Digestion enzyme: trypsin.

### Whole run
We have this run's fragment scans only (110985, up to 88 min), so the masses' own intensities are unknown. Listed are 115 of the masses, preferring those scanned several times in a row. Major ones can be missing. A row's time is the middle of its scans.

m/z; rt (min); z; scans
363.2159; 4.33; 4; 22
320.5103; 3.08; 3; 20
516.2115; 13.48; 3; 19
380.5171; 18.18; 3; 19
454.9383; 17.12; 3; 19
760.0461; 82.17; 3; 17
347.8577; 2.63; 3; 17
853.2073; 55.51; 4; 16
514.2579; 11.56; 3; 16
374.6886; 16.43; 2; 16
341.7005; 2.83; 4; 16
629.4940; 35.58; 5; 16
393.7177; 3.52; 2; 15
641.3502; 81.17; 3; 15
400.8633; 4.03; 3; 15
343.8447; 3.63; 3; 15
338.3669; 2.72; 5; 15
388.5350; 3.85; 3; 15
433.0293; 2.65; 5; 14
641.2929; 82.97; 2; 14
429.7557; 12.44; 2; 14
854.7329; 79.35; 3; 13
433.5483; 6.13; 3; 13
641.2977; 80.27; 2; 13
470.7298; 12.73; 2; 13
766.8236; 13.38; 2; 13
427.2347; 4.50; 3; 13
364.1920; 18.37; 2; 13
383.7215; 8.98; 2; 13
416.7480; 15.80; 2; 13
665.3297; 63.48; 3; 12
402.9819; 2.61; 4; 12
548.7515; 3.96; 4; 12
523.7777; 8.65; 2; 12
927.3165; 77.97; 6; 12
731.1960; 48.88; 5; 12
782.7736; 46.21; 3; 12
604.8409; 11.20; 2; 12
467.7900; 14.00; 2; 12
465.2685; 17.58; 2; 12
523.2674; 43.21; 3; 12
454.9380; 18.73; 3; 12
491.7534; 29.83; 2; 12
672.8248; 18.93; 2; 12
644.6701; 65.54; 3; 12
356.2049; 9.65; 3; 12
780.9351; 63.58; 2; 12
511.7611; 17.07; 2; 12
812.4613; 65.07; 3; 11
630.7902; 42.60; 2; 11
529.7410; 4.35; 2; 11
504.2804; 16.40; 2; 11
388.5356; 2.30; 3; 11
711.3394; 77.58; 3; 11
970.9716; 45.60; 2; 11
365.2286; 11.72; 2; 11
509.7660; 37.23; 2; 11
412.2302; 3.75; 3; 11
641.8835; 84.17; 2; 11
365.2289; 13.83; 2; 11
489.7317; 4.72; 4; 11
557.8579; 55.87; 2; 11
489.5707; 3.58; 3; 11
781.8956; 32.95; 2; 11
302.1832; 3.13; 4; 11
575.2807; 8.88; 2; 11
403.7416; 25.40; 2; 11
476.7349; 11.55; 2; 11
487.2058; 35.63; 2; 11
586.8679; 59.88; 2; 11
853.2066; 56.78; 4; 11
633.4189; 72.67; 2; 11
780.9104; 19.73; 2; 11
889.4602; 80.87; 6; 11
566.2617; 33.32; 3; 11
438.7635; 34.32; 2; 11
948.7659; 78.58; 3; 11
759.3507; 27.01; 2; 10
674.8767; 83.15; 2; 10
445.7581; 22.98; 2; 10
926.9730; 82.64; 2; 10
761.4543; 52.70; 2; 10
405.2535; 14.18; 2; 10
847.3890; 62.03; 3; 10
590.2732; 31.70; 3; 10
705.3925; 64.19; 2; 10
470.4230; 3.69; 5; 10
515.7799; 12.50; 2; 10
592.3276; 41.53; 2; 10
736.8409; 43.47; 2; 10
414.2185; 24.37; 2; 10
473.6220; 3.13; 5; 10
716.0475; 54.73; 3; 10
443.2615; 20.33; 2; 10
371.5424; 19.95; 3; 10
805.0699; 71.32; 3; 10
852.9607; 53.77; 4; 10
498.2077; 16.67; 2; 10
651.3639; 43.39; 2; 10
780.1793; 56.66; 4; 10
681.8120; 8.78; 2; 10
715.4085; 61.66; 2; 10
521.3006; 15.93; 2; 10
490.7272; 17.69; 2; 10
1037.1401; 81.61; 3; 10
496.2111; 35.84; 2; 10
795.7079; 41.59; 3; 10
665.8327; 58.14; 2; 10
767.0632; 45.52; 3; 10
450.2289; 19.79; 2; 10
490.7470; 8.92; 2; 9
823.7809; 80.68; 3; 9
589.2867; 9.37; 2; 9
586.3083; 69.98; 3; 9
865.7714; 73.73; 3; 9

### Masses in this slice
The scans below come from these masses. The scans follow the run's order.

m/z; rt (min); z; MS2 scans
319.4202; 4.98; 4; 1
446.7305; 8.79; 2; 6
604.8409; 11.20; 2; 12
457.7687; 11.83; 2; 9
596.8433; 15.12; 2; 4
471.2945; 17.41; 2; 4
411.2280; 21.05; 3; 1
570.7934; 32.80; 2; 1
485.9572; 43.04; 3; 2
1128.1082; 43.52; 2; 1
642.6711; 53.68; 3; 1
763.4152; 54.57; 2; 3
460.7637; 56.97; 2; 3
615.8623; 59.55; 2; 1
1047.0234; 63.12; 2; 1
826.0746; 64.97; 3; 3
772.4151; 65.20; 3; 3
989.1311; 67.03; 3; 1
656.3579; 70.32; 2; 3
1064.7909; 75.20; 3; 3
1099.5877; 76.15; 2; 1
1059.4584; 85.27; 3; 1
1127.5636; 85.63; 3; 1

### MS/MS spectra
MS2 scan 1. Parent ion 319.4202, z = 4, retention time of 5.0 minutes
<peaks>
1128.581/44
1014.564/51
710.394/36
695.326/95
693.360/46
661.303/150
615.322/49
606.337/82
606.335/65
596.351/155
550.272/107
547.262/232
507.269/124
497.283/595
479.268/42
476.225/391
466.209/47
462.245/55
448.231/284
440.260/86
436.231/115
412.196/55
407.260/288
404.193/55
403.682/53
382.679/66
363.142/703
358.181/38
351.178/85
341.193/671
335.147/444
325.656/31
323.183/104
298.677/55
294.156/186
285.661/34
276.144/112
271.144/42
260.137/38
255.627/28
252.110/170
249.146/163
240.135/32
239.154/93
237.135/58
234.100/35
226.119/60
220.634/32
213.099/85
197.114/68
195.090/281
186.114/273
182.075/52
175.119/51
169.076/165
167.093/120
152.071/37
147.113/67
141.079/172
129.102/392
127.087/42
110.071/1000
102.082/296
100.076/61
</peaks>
Peptide call: EGGHLANVGVHGK (prob. 99%)
Annotation: y1+ = 147.113, y3+ = 341.193, y4+ = 440.260, y4++ = 220.634, y5+ = 497.283, y5++ = 249.146, y6+ = 596.351, y6++ = 298.677, y7+ = 710.394, y1-H2O+ = 129.102, y3-H2O+ = 323.183, y12-NH3+ = 1128.581, b4-H2O+ = 363.142, b4-H2O++ = 182.075, b5-H2O+ = 476.225, b6-H2O+ = 547.262, b7-H2O+ = 661.303, int. VH = 237.135, int. GGH = 252.110, int. GVH = 294.156, int. GVHG = 351.178, int. HLAN = 436.231, H immonium = 110.071

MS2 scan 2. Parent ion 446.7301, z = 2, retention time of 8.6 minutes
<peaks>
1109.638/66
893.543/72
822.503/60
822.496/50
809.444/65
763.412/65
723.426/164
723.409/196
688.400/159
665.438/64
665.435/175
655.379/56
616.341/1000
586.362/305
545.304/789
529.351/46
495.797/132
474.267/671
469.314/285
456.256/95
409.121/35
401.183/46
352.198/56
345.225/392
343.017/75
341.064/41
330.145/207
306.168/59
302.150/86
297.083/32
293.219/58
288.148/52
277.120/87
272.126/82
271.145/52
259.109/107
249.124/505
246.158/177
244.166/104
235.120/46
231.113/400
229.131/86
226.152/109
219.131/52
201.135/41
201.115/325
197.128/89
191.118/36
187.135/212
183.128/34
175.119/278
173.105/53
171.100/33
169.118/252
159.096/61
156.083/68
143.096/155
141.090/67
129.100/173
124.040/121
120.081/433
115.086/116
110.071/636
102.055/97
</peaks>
Peptide call: EFAAEVAR (prob. 99%)
Annotation: y1+ = 175.119, y2+ = 246.158, y3+ = 345.225, y4+ = 474.267, y5+ = 545.304, y6+ = 616.341, y7+ = 763.412, b2+ = 277.120, y2-NH3+ = 229.131, y4-H2O+ = 456.256, b2-H2O+ = 259.109, b3-H2O+ = 330.145, b4-H2O+ = 401.183, a1+ = 102.055, a2+ = 249.124, int. AAE = 272.126, F immonium = 120.081

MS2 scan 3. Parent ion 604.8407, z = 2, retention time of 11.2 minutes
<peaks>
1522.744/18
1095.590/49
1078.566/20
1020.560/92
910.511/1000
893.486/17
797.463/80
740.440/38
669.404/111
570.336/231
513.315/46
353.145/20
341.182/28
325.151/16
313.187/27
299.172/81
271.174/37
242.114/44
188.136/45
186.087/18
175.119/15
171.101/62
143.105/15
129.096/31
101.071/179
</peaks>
Peptide call: IGQP(+15.99)GAVGPAGIR (prob. 90%)
Annotation: y1+ = 175.119, y5+ = 513.315, y6+ = 570.336, y7+ = 669.404, y8+ = 740.440, y9+ = 797.463, y10+ = 910.511, y12+ = 1095.590, b3+ = 299.172, y10-NH3+ = 893.486, y12-NH3+ = 1078.566, a3+ = 271.174, int. GQ = 186.087, int. QP(+15.99) = 242.114, int. P(+15.99)GAV = 341.182, Q immonium = 101.071

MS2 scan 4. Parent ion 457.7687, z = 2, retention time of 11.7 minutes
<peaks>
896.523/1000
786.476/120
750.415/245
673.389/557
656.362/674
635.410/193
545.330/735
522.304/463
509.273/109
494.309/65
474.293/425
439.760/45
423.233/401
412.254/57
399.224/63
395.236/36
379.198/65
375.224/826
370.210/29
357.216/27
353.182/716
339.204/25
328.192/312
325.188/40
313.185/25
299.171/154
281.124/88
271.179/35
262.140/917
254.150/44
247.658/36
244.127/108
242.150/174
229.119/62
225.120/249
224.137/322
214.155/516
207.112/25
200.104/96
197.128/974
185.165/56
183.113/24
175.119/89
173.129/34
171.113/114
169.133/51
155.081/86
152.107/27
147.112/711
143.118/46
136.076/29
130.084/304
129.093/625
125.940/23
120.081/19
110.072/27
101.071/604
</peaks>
Peptide call: QLQAVLDK (prob. 99%)
Annotation: y1+ = 147.112, y2+ = 262.140, y3+ = 375.224, y4+ = 474.293, y5+ = 545.330, y6+ = 673.389, y7+ = 786.476, b2+ = 242.150, b3+ = 370.210, y1-NH3+ = 130.084, y2-H2O+ = 244.127, y3-H2O+ = 357.216, y6-NH3+ = 656.362, y6-H2O++ = 328.192, b2-H2O+ = 224.137, b3-NH3+ = 353.182, b4-H2O+ = 423.233, b5-H2O+ = 522.304, b7-H2O+ = 750.415, a1+ = 101.071, a2+ = 214.155, int. AV-CO = 143.118, int. AV = 171.113, int. QA = 200.104, int. LD = 229.119, int. QAV = 299.171, int. LQA = 313.185, int. AVLD = 399.224, int. LQAV = 412.254

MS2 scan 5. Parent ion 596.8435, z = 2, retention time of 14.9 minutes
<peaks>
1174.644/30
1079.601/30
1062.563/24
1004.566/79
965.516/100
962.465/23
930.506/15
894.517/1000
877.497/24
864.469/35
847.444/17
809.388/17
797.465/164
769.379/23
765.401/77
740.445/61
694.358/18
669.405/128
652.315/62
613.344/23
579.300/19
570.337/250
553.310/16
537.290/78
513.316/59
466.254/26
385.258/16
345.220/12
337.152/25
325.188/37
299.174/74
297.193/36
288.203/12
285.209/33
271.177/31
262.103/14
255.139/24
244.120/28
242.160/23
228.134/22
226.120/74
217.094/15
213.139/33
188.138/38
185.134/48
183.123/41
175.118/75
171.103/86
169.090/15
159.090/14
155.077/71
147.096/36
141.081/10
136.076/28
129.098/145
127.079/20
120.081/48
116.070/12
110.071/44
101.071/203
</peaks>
Compared with scan 3, the neutral mass is about 15.99 Da lighter. Recurring here: that scan's b3+, y1+, y5+, y6+, y7+, y8+ and y9+. Moved by the same mass: scan 3's y10+ to 894.517, y12+ to 1079.601.
Peptide call: IGQPGAVGPAGIR (prob. 99%)
Annotation: y1+ = 175.118, y2+ = 288.203, y5+ = 513.316, y6+ = 570.337, y7+ = 669.405, y8+ = 740.445, y9+ = 797.465, y10+ = 894.517, y12+ = 1079.601, b3+ = 299.174, y6-NH3+ = 553.310, y10-NH3+ = 877.497, y12-NH3+ = 1062.563, a3+ = 271.177, int. QP = 226.120, int. GAV = 228.134, int. PGAV = 325.188, Q immonium = 101.071

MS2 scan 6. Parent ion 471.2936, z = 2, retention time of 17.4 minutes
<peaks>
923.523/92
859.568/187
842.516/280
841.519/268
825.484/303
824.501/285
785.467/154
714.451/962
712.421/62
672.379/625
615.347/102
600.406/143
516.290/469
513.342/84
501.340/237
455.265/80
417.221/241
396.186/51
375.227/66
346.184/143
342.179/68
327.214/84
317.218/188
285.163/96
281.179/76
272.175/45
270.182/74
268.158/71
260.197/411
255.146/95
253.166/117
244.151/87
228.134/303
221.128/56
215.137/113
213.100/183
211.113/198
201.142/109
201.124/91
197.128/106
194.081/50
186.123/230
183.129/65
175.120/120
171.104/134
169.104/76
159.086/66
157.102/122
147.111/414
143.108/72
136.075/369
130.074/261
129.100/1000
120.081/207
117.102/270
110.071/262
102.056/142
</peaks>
Peptide call: VQNVALGIK (prob. 99%)
Annotation: y1+ = 147.111, y2+ = 260.197, y3+ = 317.218, y5+ = 501.340, y6+ = 600.406, y7+ = 714.451, y8+ = 842.516, b2+ = 228.134, b3+ = 342.179, y8-NH3+ = 825.484
Likely interfering peptide: GVIGVVAGGGR (2+, m/z 471.28): y1+ = 175.120, b3+ = 270.182, y4+ = 346.184, y5+ = 417.221, y6+ = 516.290, y8+ = 672.379, y9+ = 785.467

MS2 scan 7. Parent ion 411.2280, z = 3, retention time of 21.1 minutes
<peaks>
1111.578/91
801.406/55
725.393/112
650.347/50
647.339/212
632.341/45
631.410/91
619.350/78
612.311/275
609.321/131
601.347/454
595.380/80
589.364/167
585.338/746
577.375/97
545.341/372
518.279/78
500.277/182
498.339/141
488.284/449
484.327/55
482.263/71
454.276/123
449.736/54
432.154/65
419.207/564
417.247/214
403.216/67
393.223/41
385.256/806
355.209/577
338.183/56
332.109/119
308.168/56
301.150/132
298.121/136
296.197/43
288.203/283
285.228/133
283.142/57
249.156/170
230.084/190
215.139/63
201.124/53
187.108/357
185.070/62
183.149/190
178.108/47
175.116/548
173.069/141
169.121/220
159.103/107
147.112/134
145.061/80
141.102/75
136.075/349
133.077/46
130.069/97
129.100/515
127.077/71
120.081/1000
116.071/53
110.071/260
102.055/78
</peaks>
Peptide call: KLEEFPAEIR (prob. 99%)
Annotation: y1+ = 175.116, y2+ = 288.203, y3+ = 417.247, y4+ = 488.284, y5+ = 585.338, b4+ = 500.277, b5+ = 647.339, b4-H2O+ = 482.263, a5+ = 619.350, E immonium = 102.055, F immonium = 120.081

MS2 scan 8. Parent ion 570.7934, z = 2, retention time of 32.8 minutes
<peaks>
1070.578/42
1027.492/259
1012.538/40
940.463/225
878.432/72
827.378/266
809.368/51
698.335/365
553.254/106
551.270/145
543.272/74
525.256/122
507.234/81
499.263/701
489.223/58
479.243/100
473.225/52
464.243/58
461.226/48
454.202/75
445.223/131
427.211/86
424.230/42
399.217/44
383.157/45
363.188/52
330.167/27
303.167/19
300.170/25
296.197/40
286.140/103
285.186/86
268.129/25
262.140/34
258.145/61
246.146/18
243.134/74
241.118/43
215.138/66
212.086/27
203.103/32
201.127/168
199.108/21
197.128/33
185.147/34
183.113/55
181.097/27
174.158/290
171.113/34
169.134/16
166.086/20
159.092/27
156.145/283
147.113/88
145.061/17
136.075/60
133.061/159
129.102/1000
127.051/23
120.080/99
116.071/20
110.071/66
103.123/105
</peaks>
Peptide call: LSLEFSTTDK (prob. 99%)
Annotation: y1+ = 147.113, y2+ = 262.140, y3+ = 363.188, y5+ = 551.270, y6+ = 698.335, y7+ = 827.378, y8+ = 940.463, y9+ = 1027.492, b2+ = 201.127, y1-H2O+ = 129.102, y7-H2O+ = 809.368, b2-H2O+ = 183.113, b3-H2O+ = 296.197, int. SLE = 330.167, F immonium = 120.080

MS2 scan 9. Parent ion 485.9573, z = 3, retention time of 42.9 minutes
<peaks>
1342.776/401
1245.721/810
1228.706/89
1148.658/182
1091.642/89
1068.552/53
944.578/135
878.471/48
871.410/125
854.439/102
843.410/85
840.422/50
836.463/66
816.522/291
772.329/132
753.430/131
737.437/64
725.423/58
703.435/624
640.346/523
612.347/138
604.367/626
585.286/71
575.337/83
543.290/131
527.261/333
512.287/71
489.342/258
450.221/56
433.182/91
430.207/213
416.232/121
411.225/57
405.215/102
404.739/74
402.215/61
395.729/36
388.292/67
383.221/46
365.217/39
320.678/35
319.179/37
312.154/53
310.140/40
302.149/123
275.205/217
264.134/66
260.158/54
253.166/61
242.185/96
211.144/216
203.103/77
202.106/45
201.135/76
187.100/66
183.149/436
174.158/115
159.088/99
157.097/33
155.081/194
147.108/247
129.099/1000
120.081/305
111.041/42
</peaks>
Peptide call: LPPGFQIVDTLKK (prob. 99%)
Annotation: y2+ = 275.205, y3+ = 388.292, y4+ = 489.342, y5+ = 604.367, y6+ = 703.435, y7+ = 816.522, y8+ = 944.578, y9+ = 1091.642, y10+ = 1148.658, y11+ = 1245.721, y12+ = 1342.776, b2+ = 211.144, b4+ = 365.217, b5+ = 512.287, b6+ = 640.346, b7+ = 753.430, y11-NH3+ = 1228.706, a2+ = 183.149, a6+ = 612.347, int. PG = 155.081, int. LK = 242.185, int. PGF = 302.149, int. PGFQ = 430.207, int. PPGFQ = 527.261, int. PGFQI = 543.290, F immonium = 120.081

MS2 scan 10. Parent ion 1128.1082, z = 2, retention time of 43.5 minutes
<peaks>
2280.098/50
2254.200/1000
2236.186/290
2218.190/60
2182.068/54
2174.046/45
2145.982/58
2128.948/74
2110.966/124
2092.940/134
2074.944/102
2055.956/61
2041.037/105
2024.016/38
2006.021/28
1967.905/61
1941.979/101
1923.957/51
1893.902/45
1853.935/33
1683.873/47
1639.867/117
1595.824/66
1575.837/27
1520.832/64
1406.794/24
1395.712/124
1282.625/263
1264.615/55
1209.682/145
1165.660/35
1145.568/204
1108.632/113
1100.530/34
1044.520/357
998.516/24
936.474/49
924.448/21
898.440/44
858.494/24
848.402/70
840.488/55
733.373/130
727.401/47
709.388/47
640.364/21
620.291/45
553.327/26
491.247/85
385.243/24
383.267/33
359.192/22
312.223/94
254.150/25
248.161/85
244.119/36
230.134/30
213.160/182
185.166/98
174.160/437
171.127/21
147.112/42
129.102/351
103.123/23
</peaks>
Peptide call: VLVATSSSLLHTPVDLENETK selected as M+2 (prob. 99%)
Annotation: y1+ = 147.112, y2+ = 248.161, y4+ = 491.247, y5+ = 620.291, y6+ = 733.373, y7+ = 848.402, y9+ = 1044.520, y10+ = 1145.568, y11+ = 1282.625, y12+ = 1395.712, y14+ = 1595.824, y18+ = 1941.979, y19+ = 2041.037, b2+ = 213.160, b4+ = 383.267, b9+ = 858.494, b11+ = 1108.632, b12+ = 1209.682, b15+ = 1520.832, y1-H2O+ = 129.102, y3-H2O+ = 359.192, y11-H2O+ = 1264.615, y18-H2O+ = 1923.957, y19-NH3+ = 2024.016, b7-H2O+ = 640.364, b8-H2O+ = 727.401, b9-H2O+ = 840.488, a2+ = 185.166, int. LVAT = 385.243

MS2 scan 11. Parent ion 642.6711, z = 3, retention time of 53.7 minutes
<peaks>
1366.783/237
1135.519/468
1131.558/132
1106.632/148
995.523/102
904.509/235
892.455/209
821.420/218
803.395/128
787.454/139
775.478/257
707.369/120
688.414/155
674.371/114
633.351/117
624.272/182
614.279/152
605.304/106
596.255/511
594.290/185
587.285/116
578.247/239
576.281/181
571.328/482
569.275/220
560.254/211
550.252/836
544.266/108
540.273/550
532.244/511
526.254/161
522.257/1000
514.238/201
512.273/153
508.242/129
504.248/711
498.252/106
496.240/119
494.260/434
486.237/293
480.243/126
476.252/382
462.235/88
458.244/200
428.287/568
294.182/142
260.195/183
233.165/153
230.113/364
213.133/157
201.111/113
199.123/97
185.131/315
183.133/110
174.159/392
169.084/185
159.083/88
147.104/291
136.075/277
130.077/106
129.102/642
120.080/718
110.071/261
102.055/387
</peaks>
Peptide call: EDIHVLNAEESFLPALK selected as M+1 (prob. 99%)
Annotation: y2+ = 260.195, y4+ = 428.287, y7+ = 775.478, y8+ = 904.509, b5+ = 594.290, b6+ = 707.369, b7+ = 821.420, b8+ = 892.455, y1-H2O+ = 129.102, b5-H2O+ = 576.281, b7-H2O+ = 803.395, a1+ = 102.055, H immonium = 110.071, F immonium = 120.080

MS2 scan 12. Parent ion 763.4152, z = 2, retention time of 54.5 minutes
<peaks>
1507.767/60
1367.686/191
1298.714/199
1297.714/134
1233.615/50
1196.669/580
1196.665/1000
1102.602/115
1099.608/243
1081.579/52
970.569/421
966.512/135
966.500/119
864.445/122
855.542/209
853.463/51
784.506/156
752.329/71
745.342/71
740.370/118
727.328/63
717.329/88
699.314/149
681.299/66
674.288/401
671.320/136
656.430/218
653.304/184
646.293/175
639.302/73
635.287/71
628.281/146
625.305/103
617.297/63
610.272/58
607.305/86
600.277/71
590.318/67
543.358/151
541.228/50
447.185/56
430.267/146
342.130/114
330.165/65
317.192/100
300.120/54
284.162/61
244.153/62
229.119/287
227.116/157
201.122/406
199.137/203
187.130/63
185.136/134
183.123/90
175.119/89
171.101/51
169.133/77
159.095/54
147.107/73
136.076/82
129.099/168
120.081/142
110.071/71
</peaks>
Peptide call: DLTPEDAQLLLAAR (prob. 99%)
Annotation: y1+ = 175.119, y3+ = 317.192, y5+ = 543.358, y7+ = 784.506, y8+ = 855.542, y9+ = 970.569, y10+ = 1099.608, y11+ = 1196.665, y12+ = 1297.714, b2+ = 229.119, b3+ = 330.165, y11-NH3++ = 590.318, a2+ = 201.122, int. PED = 342.130, int. PEDAQ = 541.228, y12+ iso1 = 1298.714

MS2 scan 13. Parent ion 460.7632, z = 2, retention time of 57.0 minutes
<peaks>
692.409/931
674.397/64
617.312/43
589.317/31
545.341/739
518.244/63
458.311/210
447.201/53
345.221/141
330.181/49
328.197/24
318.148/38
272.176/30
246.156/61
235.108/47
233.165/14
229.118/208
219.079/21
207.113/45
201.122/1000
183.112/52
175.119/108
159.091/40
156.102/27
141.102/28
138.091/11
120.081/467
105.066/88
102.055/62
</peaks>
Peptide call: DLFSLVAR (prob. 99%)
Annotation: y1+ = 175.119, y2+ = 246.156, y3+ = 345.221, y4+ = 458.311, y5+ = 545.341, y6+ = 692.409, b2+ = 229.118, y3-NH3+ = 328.197, y6-H2O+ = 674.397, a2+ = 201.122, int. FS-CO = 207.113, int. FS = 235.108, F immonium = 120.081

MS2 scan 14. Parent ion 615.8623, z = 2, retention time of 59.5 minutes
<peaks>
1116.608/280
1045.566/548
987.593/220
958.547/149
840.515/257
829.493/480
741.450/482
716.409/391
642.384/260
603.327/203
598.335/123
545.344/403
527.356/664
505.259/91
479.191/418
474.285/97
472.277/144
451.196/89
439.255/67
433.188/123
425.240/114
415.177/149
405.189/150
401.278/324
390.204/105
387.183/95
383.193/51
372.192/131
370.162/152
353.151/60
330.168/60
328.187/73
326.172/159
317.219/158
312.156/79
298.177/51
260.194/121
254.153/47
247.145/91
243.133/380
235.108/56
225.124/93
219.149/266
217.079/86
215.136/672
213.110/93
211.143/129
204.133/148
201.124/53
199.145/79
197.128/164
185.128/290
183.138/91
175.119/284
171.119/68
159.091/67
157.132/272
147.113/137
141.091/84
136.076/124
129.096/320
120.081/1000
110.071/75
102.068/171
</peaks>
Peptide call: ELFVVDPLIGK selected as M+1 (prob. 99%)
Annotation: y1+ = 147.113, y2+ = 204.133, y3+ = 317.219, y5+ = 527.356, y6+ = 642.384, y7+ = 741.450, y8+ = 840.515, y9+ = 987.593, b2+ = 243.133, b3+ = 390.204, b2-H2O+ = 225.124, b3-H2O+ = 372.192, a2+ = 215.136, int. VDP = 312.156, int. DPL = 326.172, int. VDPL = 425.240, int. DPLI = 439.255, F immonium = 120.081

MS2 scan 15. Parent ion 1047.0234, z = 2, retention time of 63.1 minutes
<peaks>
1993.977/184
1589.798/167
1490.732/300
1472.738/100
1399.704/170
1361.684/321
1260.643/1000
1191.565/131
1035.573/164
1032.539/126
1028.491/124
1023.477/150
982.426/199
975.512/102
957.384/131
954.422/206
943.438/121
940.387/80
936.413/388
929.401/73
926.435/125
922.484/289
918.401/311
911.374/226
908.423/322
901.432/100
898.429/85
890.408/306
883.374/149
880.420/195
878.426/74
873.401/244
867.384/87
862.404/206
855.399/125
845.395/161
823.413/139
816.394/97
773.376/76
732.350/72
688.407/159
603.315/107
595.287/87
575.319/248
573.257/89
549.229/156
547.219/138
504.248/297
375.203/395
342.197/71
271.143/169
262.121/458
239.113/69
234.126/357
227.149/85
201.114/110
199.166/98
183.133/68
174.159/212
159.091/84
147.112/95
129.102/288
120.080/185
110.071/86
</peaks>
Peptide call: NFIEVETPMMNVIAGGATAK (prob. 99%)
Annotation: y1+ = 147.112, y7+ = 575.319, y8+ = 688.407, y11+ = 1032.539, y13+ = 1260.643, y14+ = 1361.684, y15+ = 1490.732, b2+ = 262.121, b3+ = 375.203, b4+ = 504.248, b5+ = 603.315, b6+ = 732.350, b14+ = 1589.798, y1-H2O+ = 129.102, y15-H2O+ = 1472.738, a2+ = 234.126, int. PMMNV = 573.257, F immonium = 120.080

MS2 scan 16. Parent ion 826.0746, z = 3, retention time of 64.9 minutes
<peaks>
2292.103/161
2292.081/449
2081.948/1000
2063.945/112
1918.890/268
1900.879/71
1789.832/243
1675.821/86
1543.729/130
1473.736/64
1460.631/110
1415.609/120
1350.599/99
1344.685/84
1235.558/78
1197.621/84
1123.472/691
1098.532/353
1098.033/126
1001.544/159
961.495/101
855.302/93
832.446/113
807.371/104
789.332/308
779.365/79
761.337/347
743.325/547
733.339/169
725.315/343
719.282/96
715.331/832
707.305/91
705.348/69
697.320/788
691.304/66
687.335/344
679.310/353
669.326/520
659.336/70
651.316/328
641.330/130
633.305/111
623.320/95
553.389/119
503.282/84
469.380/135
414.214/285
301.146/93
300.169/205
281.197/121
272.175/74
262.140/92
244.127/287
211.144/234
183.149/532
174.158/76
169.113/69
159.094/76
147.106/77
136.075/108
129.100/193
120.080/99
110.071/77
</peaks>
Peptide call: LAPIYENMAEFVHEAEELKDK (prob. 99%)
Annotation: y2+ = 262.140, y7+ = 832.446, y8+ = 961.495, y9+ = 1098.532, y10+ = 1197.621, y11+ = 1344.685, y12+ = 1473.736, y14+ = 1675.821, y15+ = 1789.832, y16+ = 1918.890, y17+ = 2081.948, y18++ = 1098.033, y19+ = 2292.081, y2-H2O+ = 244.127, y16-H2O+ = 1900.879, y17-H2O+ = 2063.945, H immonium = 110.071, F immonium = 120.080, Y immonium = 136.075

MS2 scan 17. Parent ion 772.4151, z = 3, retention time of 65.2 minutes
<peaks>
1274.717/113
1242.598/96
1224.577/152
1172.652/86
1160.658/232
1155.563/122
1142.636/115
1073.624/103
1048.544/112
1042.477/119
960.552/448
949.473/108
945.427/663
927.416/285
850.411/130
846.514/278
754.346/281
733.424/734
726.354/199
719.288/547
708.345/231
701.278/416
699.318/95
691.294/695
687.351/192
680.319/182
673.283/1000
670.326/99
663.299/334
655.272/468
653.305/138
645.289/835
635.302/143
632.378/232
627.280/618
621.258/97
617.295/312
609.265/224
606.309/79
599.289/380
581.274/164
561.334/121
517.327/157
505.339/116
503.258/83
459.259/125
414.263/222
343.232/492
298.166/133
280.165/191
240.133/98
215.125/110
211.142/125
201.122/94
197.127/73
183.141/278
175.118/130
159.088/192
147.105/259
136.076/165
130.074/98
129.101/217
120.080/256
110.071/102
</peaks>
Peptide call: WDDKEVTAPLSLNITAFAPVK (prob. 99%)
Annotation: y3+ = 343.232, y5+ = 561.334, y6+ = 632.378, y7+ = 733.424, y8+ = 846.514, y9+ = 960.552, y10+ = 1073.624, y11+ = 1160.658, b8+ = 945.427, b9+ = 1042.477, b10+ = 1155.563, b11+ = 1242.598, y1-H2O+ = 129.101, y11-H2O+ = 1142.636, b8-H2O+ = 927.416, b11-H2O+ = 1224.577, b13-H2O++ = 726.354, F immonium = 120.080

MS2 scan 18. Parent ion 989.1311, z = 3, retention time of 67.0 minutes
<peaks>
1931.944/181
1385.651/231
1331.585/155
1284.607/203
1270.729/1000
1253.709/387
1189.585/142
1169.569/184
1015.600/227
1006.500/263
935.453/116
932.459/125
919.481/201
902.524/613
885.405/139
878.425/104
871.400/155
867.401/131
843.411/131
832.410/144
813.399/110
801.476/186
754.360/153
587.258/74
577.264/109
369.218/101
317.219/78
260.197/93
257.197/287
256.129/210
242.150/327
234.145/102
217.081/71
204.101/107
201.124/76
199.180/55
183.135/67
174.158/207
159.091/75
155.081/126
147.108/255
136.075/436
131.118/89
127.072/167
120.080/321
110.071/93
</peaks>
Peptide call: LQYFFNAVNNFGYTDYSSEQLDLSK selected as M+2 (prob. 85%); alternatively none of these (prob. 15%)
Annotation: y2+ = 234.145, y8+ = 919.481, y9+ = 1006.500, y10+ = 1169.569, y11+ = 1284.607, y12+ = 1385.651, b2+ = 242.150, b6+ = 813.399, b7-NH3+ = 867.401, F immonium = 120.080, Y immonium = 136.075

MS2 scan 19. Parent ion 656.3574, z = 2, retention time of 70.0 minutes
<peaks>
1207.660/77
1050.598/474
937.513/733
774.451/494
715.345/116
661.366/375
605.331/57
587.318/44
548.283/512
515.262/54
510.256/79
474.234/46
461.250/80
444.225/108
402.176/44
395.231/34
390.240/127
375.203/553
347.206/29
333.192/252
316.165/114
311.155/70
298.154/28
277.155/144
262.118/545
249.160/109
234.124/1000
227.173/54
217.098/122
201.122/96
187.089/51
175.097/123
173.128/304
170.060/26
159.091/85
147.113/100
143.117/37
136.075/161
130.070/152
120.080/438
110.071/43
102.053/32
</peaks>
Peptide call: NFLYLISQWK (prob. 99%)
Annotation: y1+ = 147.113, y2+ = 333.192, y3+ = 461.250, y4+ = 548.283, y5+ = 661.366, y6+ = 774.451, y7+ = 937.513, y8+ = 1050.598, b2+ = 262.118, b3+ = 375.203, y2-NH3+ = 316.165, y3-NH3+ = 444.225, a2+ = 234.124, a3+ = 347.206, int. IS-CO = 173.128, int. IS = 201.122, int. LY-CO = 249.160, int. LY = 277.155, int. LYL = 390.240, int. SQW = 402.176, int. ISQW = 515.262, F immonium = 120.080, Y immonium = 136.075, W immonium = 159.091

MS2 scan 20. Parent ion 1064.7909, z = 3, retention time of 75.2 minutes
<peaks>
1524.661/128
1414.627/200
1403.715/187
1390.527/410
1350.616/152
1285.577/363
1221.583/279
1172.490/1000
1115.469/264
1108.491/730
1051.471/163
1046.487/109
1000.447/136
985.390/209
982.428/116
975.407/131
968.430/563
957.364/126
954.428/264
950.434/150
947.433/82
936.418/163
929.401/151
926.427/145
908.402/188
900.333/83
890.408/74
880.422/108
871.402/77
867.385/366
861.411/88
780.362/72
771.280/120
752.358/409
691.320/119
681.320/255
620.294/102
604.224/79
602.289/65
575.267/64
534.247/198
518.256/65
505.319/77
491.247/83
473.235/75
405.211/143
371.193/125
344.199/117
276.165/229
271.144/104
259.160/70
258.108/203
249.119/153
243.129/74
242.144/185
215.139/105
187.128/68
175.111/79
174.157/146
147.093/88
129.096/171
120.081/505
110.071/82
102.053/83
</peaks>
Peptide call: FTLEESYDM(+15.99)EEFLQELGM(+15.99)TDAFEETR (prob. 99%)
Annotation: y2+ = 276.165, y3+ = 405.211, y4+ = 534.247, y5+ = 681.320, y6+ = 752.358, y7+ = 867.385, y8+ = 968.430, y9+ = 1115.469, y10+ = 1172.490, y11+ = 1285.577, y12+ = 1414.627, b2+ = 249.119, b4+ = 491.247, b5+ = 620.294, b11+ = 1390.527, y8-H2O+ = 950.434, y9-CH4SO+ = 1051.471, y10-CH4SO+ = 1108.491, y11-CH4SO+ = 1221.583, y12-CH4SO+ = 1350.616, y13-H2O+ = 1524.661, b3-H2O+ = 344.199, b4-H2O+ = 473.235, b5-H2O+ = 602.289, int. TL = 215.139, int. QE = 258.108, int. LQE = 371.193, E immonium = 102.053, F immonium = 120.081

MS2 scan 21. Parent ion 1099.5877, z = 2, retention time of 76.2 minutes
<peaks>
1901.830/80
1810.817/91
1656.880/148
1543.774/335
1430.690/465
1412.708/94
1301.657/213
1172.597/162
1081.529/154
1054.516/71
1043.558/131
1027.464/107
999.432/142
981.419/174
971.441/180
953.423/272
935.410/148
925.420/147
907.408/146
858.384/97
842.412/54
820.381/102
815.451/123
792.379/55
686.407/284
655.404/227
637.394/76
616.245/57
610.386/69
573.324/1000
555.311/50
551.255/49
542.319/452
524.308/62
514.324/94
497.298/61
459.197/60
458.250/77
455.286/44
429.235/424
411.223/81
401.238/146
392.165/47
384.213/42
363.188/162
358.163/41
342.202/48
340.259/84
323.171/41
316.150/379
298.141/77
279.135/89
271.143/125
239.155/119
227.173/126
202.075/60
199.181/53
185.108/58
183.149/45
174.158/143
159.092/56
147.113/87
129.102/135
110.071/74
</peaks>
Peptide call: ISDILLLEEEDLELPLSEK (prob. 99%)
Annotation: y1+ = 147.113, y3+ = 363.188, y5+ = 573.324, y6+ = 686.407, y7+ = 815.451, y9+ = 1043.558, y10+ = 1172.597, y11+ = 1301.657, y12+ = 1430.690, y13+ = 1543.774, b3+ = 316.150, b4+ = 429.235, b5+ = 542.319, b6+ = 655.404, y1-H2O+ = 129.102, y5-H2O+ = 555.311, b3-H2O+ = 298.141, b4-H2O+ = 411.223, b5-H2O+ = 524.308, b6-H2O+ = 637.394, a4+ = 401.238, a5+ = 514.324, int. IL-CO = 199.181, int. IL = 227.173, int. ILL = 340.259, int. DIL = 342.202, int. EDL = 358.163, int. DILL = 455.286

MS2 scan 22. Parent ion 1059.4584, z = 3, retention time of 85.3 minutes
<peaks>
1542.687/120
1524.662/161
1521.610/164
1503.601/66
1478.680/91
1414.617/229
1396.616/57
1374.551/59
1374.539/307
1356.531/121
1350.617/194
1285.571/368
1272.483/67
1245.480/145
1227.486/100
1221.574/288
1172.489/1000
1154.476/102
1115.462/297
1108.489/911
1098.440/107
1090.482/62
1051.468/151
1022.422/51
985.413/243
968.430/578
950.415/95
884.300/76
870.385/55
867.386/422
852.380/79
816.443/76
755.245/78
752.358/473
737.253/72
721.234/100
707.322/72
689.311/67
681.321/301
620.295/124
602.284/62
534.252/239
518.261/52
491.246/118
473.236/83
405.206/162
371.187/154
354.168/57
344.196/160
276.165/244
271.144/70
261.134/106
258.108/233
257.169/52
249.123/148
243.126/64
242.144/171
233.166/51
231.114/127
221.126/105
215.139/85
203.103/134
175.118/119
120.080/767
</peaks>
Against scan 20, this peptide measures about 16.00 Da lighter. Shared peaks include scan 20's y5+, y6+, y7+, y8+, y9+, y10+, y11+ and y12+. Moved by the same mass: scan 20's b11+ to 1374.539.
Peptide call: FTLEESYDMEEFLQELGM(+15.99)TDAFEETR (prob. 99%)
Annotation: y1+ = 175.118, y2+ = 276.165, y3+ = 405.206, y4+ = 534.252, y5+ = 681.321, y6+ = 752.358, y7+ = 867.386, y8+ = 968.430, y9+ = 1115.462, y10+ = 1172.489, y11+ = 1285.571, y12+ = 1414.617, y13+ = 1542.687, b2+ = 249.123, b4+ = 491.246, b5+ = 620.295, b6+ = 707.322, b7+ = 870.385, b8+ = 985.413, b10+ = 1245.480, b11+ = 1374.539, b12+ = 1521.610, y8-H2O+ = 950.415, y9-CH4SO+ = 1051.468, y10-CH4SO+ = 1108.489, y10-H2O+ = 1154.476, y11-CH4SO+ = 1221.574, y12-CH4SO+ = 1350.617, y12-H2O+ = 1396.616, y13-CH4SO+ = 1478.680, y13-H2O+ = 1524.662, b2-H2O+ = 231.114, b3-H2O+ = 344.196, b4-H2O+ = 473.236, b5-H2O+ = 602.284, b6-H2O+ = 689.311, b7-H2O+ = 852.380, b9-H2O+ = 1098.440, b10-H2O+ = 1227.486, b11-H2O+ = 1356.531, b12-H2O+ = 1503.601, a2+ = 221.126, int. TL = 215.139, int. QE = 258.108, int. EFLQ = 518.261, F immonium = 120.080

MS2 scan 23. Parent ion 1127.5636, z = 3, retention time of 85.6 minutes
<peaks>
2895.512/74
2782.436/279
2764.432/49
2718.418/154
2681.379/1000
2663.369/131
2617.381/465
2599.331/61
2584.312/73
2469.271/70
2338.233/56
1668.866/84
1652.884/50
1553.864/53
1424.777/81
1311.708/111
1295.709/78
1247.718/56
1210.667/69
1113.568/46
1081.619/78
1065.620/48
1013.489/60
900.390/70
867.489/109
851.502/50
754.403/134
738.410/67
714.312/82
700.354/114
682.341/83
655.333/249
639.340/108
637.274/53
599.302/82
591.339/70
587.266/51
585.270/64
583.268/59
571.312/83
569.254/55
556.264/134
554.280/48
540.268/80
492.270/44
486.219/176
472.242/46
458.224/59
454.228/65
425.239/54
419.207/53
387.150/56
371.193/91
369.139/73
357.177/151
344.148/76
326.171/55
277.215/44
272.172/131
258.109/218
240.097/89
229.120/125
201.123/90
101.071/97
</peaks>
Peptide call: VEQELTPDMLQEWLDELTETLLVVHM(+15.99)PR (prob. 99%)
Annotation: y2+ = 272.172, y3+ = 419.207, y4+ = 556.264, y5+ = 655.333, y6+ = 754.403, y7+ = 867.489, y9+ = 1081.619, y10+ = 1210.667, y11+ = 1311.708, y12+ = 1424.777, y13+ = 1553.864, y14+ = 1668.866, y19+ = 2338.233, y20+ = 2469.271, y21+ = 2584.312, y22+ = 2681.379, y24+ = 2895.512, b2+ = 229.120, b3+ = 357.177, b4+ = 486.219, b5+ = 599.302, b6+ = 700.354, y4-CH4SO+ = 492.270, y5-CH4SO+ = 591.339, y11-CH4SO+ = 1247.718, y22-H2O+ = 2663.369, b6-H2O+ = 682.341, a2+ = 201.123, a4+ = 458.224, a5+ = 571.312, int. EQ-H2O = 240.097, int. EQ = 258.109, int. EQE-H2O = 369.139, int. QEL = 371.193, int. EQE = 387.150, int. QELT = 472.242, int. PDMLQ = 585.270, int. PDMLQE = 714.312, Q immonium = 101.071

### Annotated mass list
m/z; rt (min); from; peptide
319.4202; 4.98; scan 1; EGGHLANVGVHGK
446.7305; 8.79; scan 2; EFAAEVAR
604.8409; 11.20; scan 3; IGQP(+15.99)GAVGPAGIR
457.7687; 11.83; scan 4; QLQAVLDK
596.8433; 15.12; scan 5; IGQPGAVGPAGIR
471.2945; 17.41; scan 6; VQNVALGIK
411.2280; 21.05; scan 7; KLEEFPAEIR
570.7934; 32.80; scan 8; LSLEFSTTDK
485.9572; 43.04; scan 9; LPPGFQIVDTLKK
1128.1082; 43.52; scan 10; VLVATSSSLLHTPVDLENETK selected as M+2
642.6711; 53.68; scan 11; EDIHVLNAEESFLPALK selected as M+1
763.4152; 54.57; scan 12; DLTPEDAQLLLAAR
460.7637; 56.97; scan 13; DLFSLVAR
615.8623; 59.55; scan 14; ELFVVDPLIGK selected as M+1
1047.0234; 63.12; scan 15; NFIEVETPMMNVIAGGATAK
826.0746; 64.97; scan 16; LAPIYENMAEFVHEAEELKDK
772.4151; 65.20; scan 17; WDDKEVTAPLSLNITAFAPVK
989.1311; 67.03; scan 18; LQYFFNAVNNFGYTDYSSEQLDLSK selected as M+2
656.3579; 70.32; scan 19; NFLYLISQWK
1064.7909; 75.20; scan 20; FTLEESYDM(+15.99)EEFLQELGM(+15.99)TDAFEETR
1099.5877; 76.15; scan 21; ISDILLLEEEDLELPLSEK
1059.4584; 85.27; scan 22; FTLEESYDMEEFLQELGM(+15.99)TDAFEETR
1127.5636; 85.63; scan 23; VEQELTPDMLQEWLDELTETLLVVHM(+15.99)PR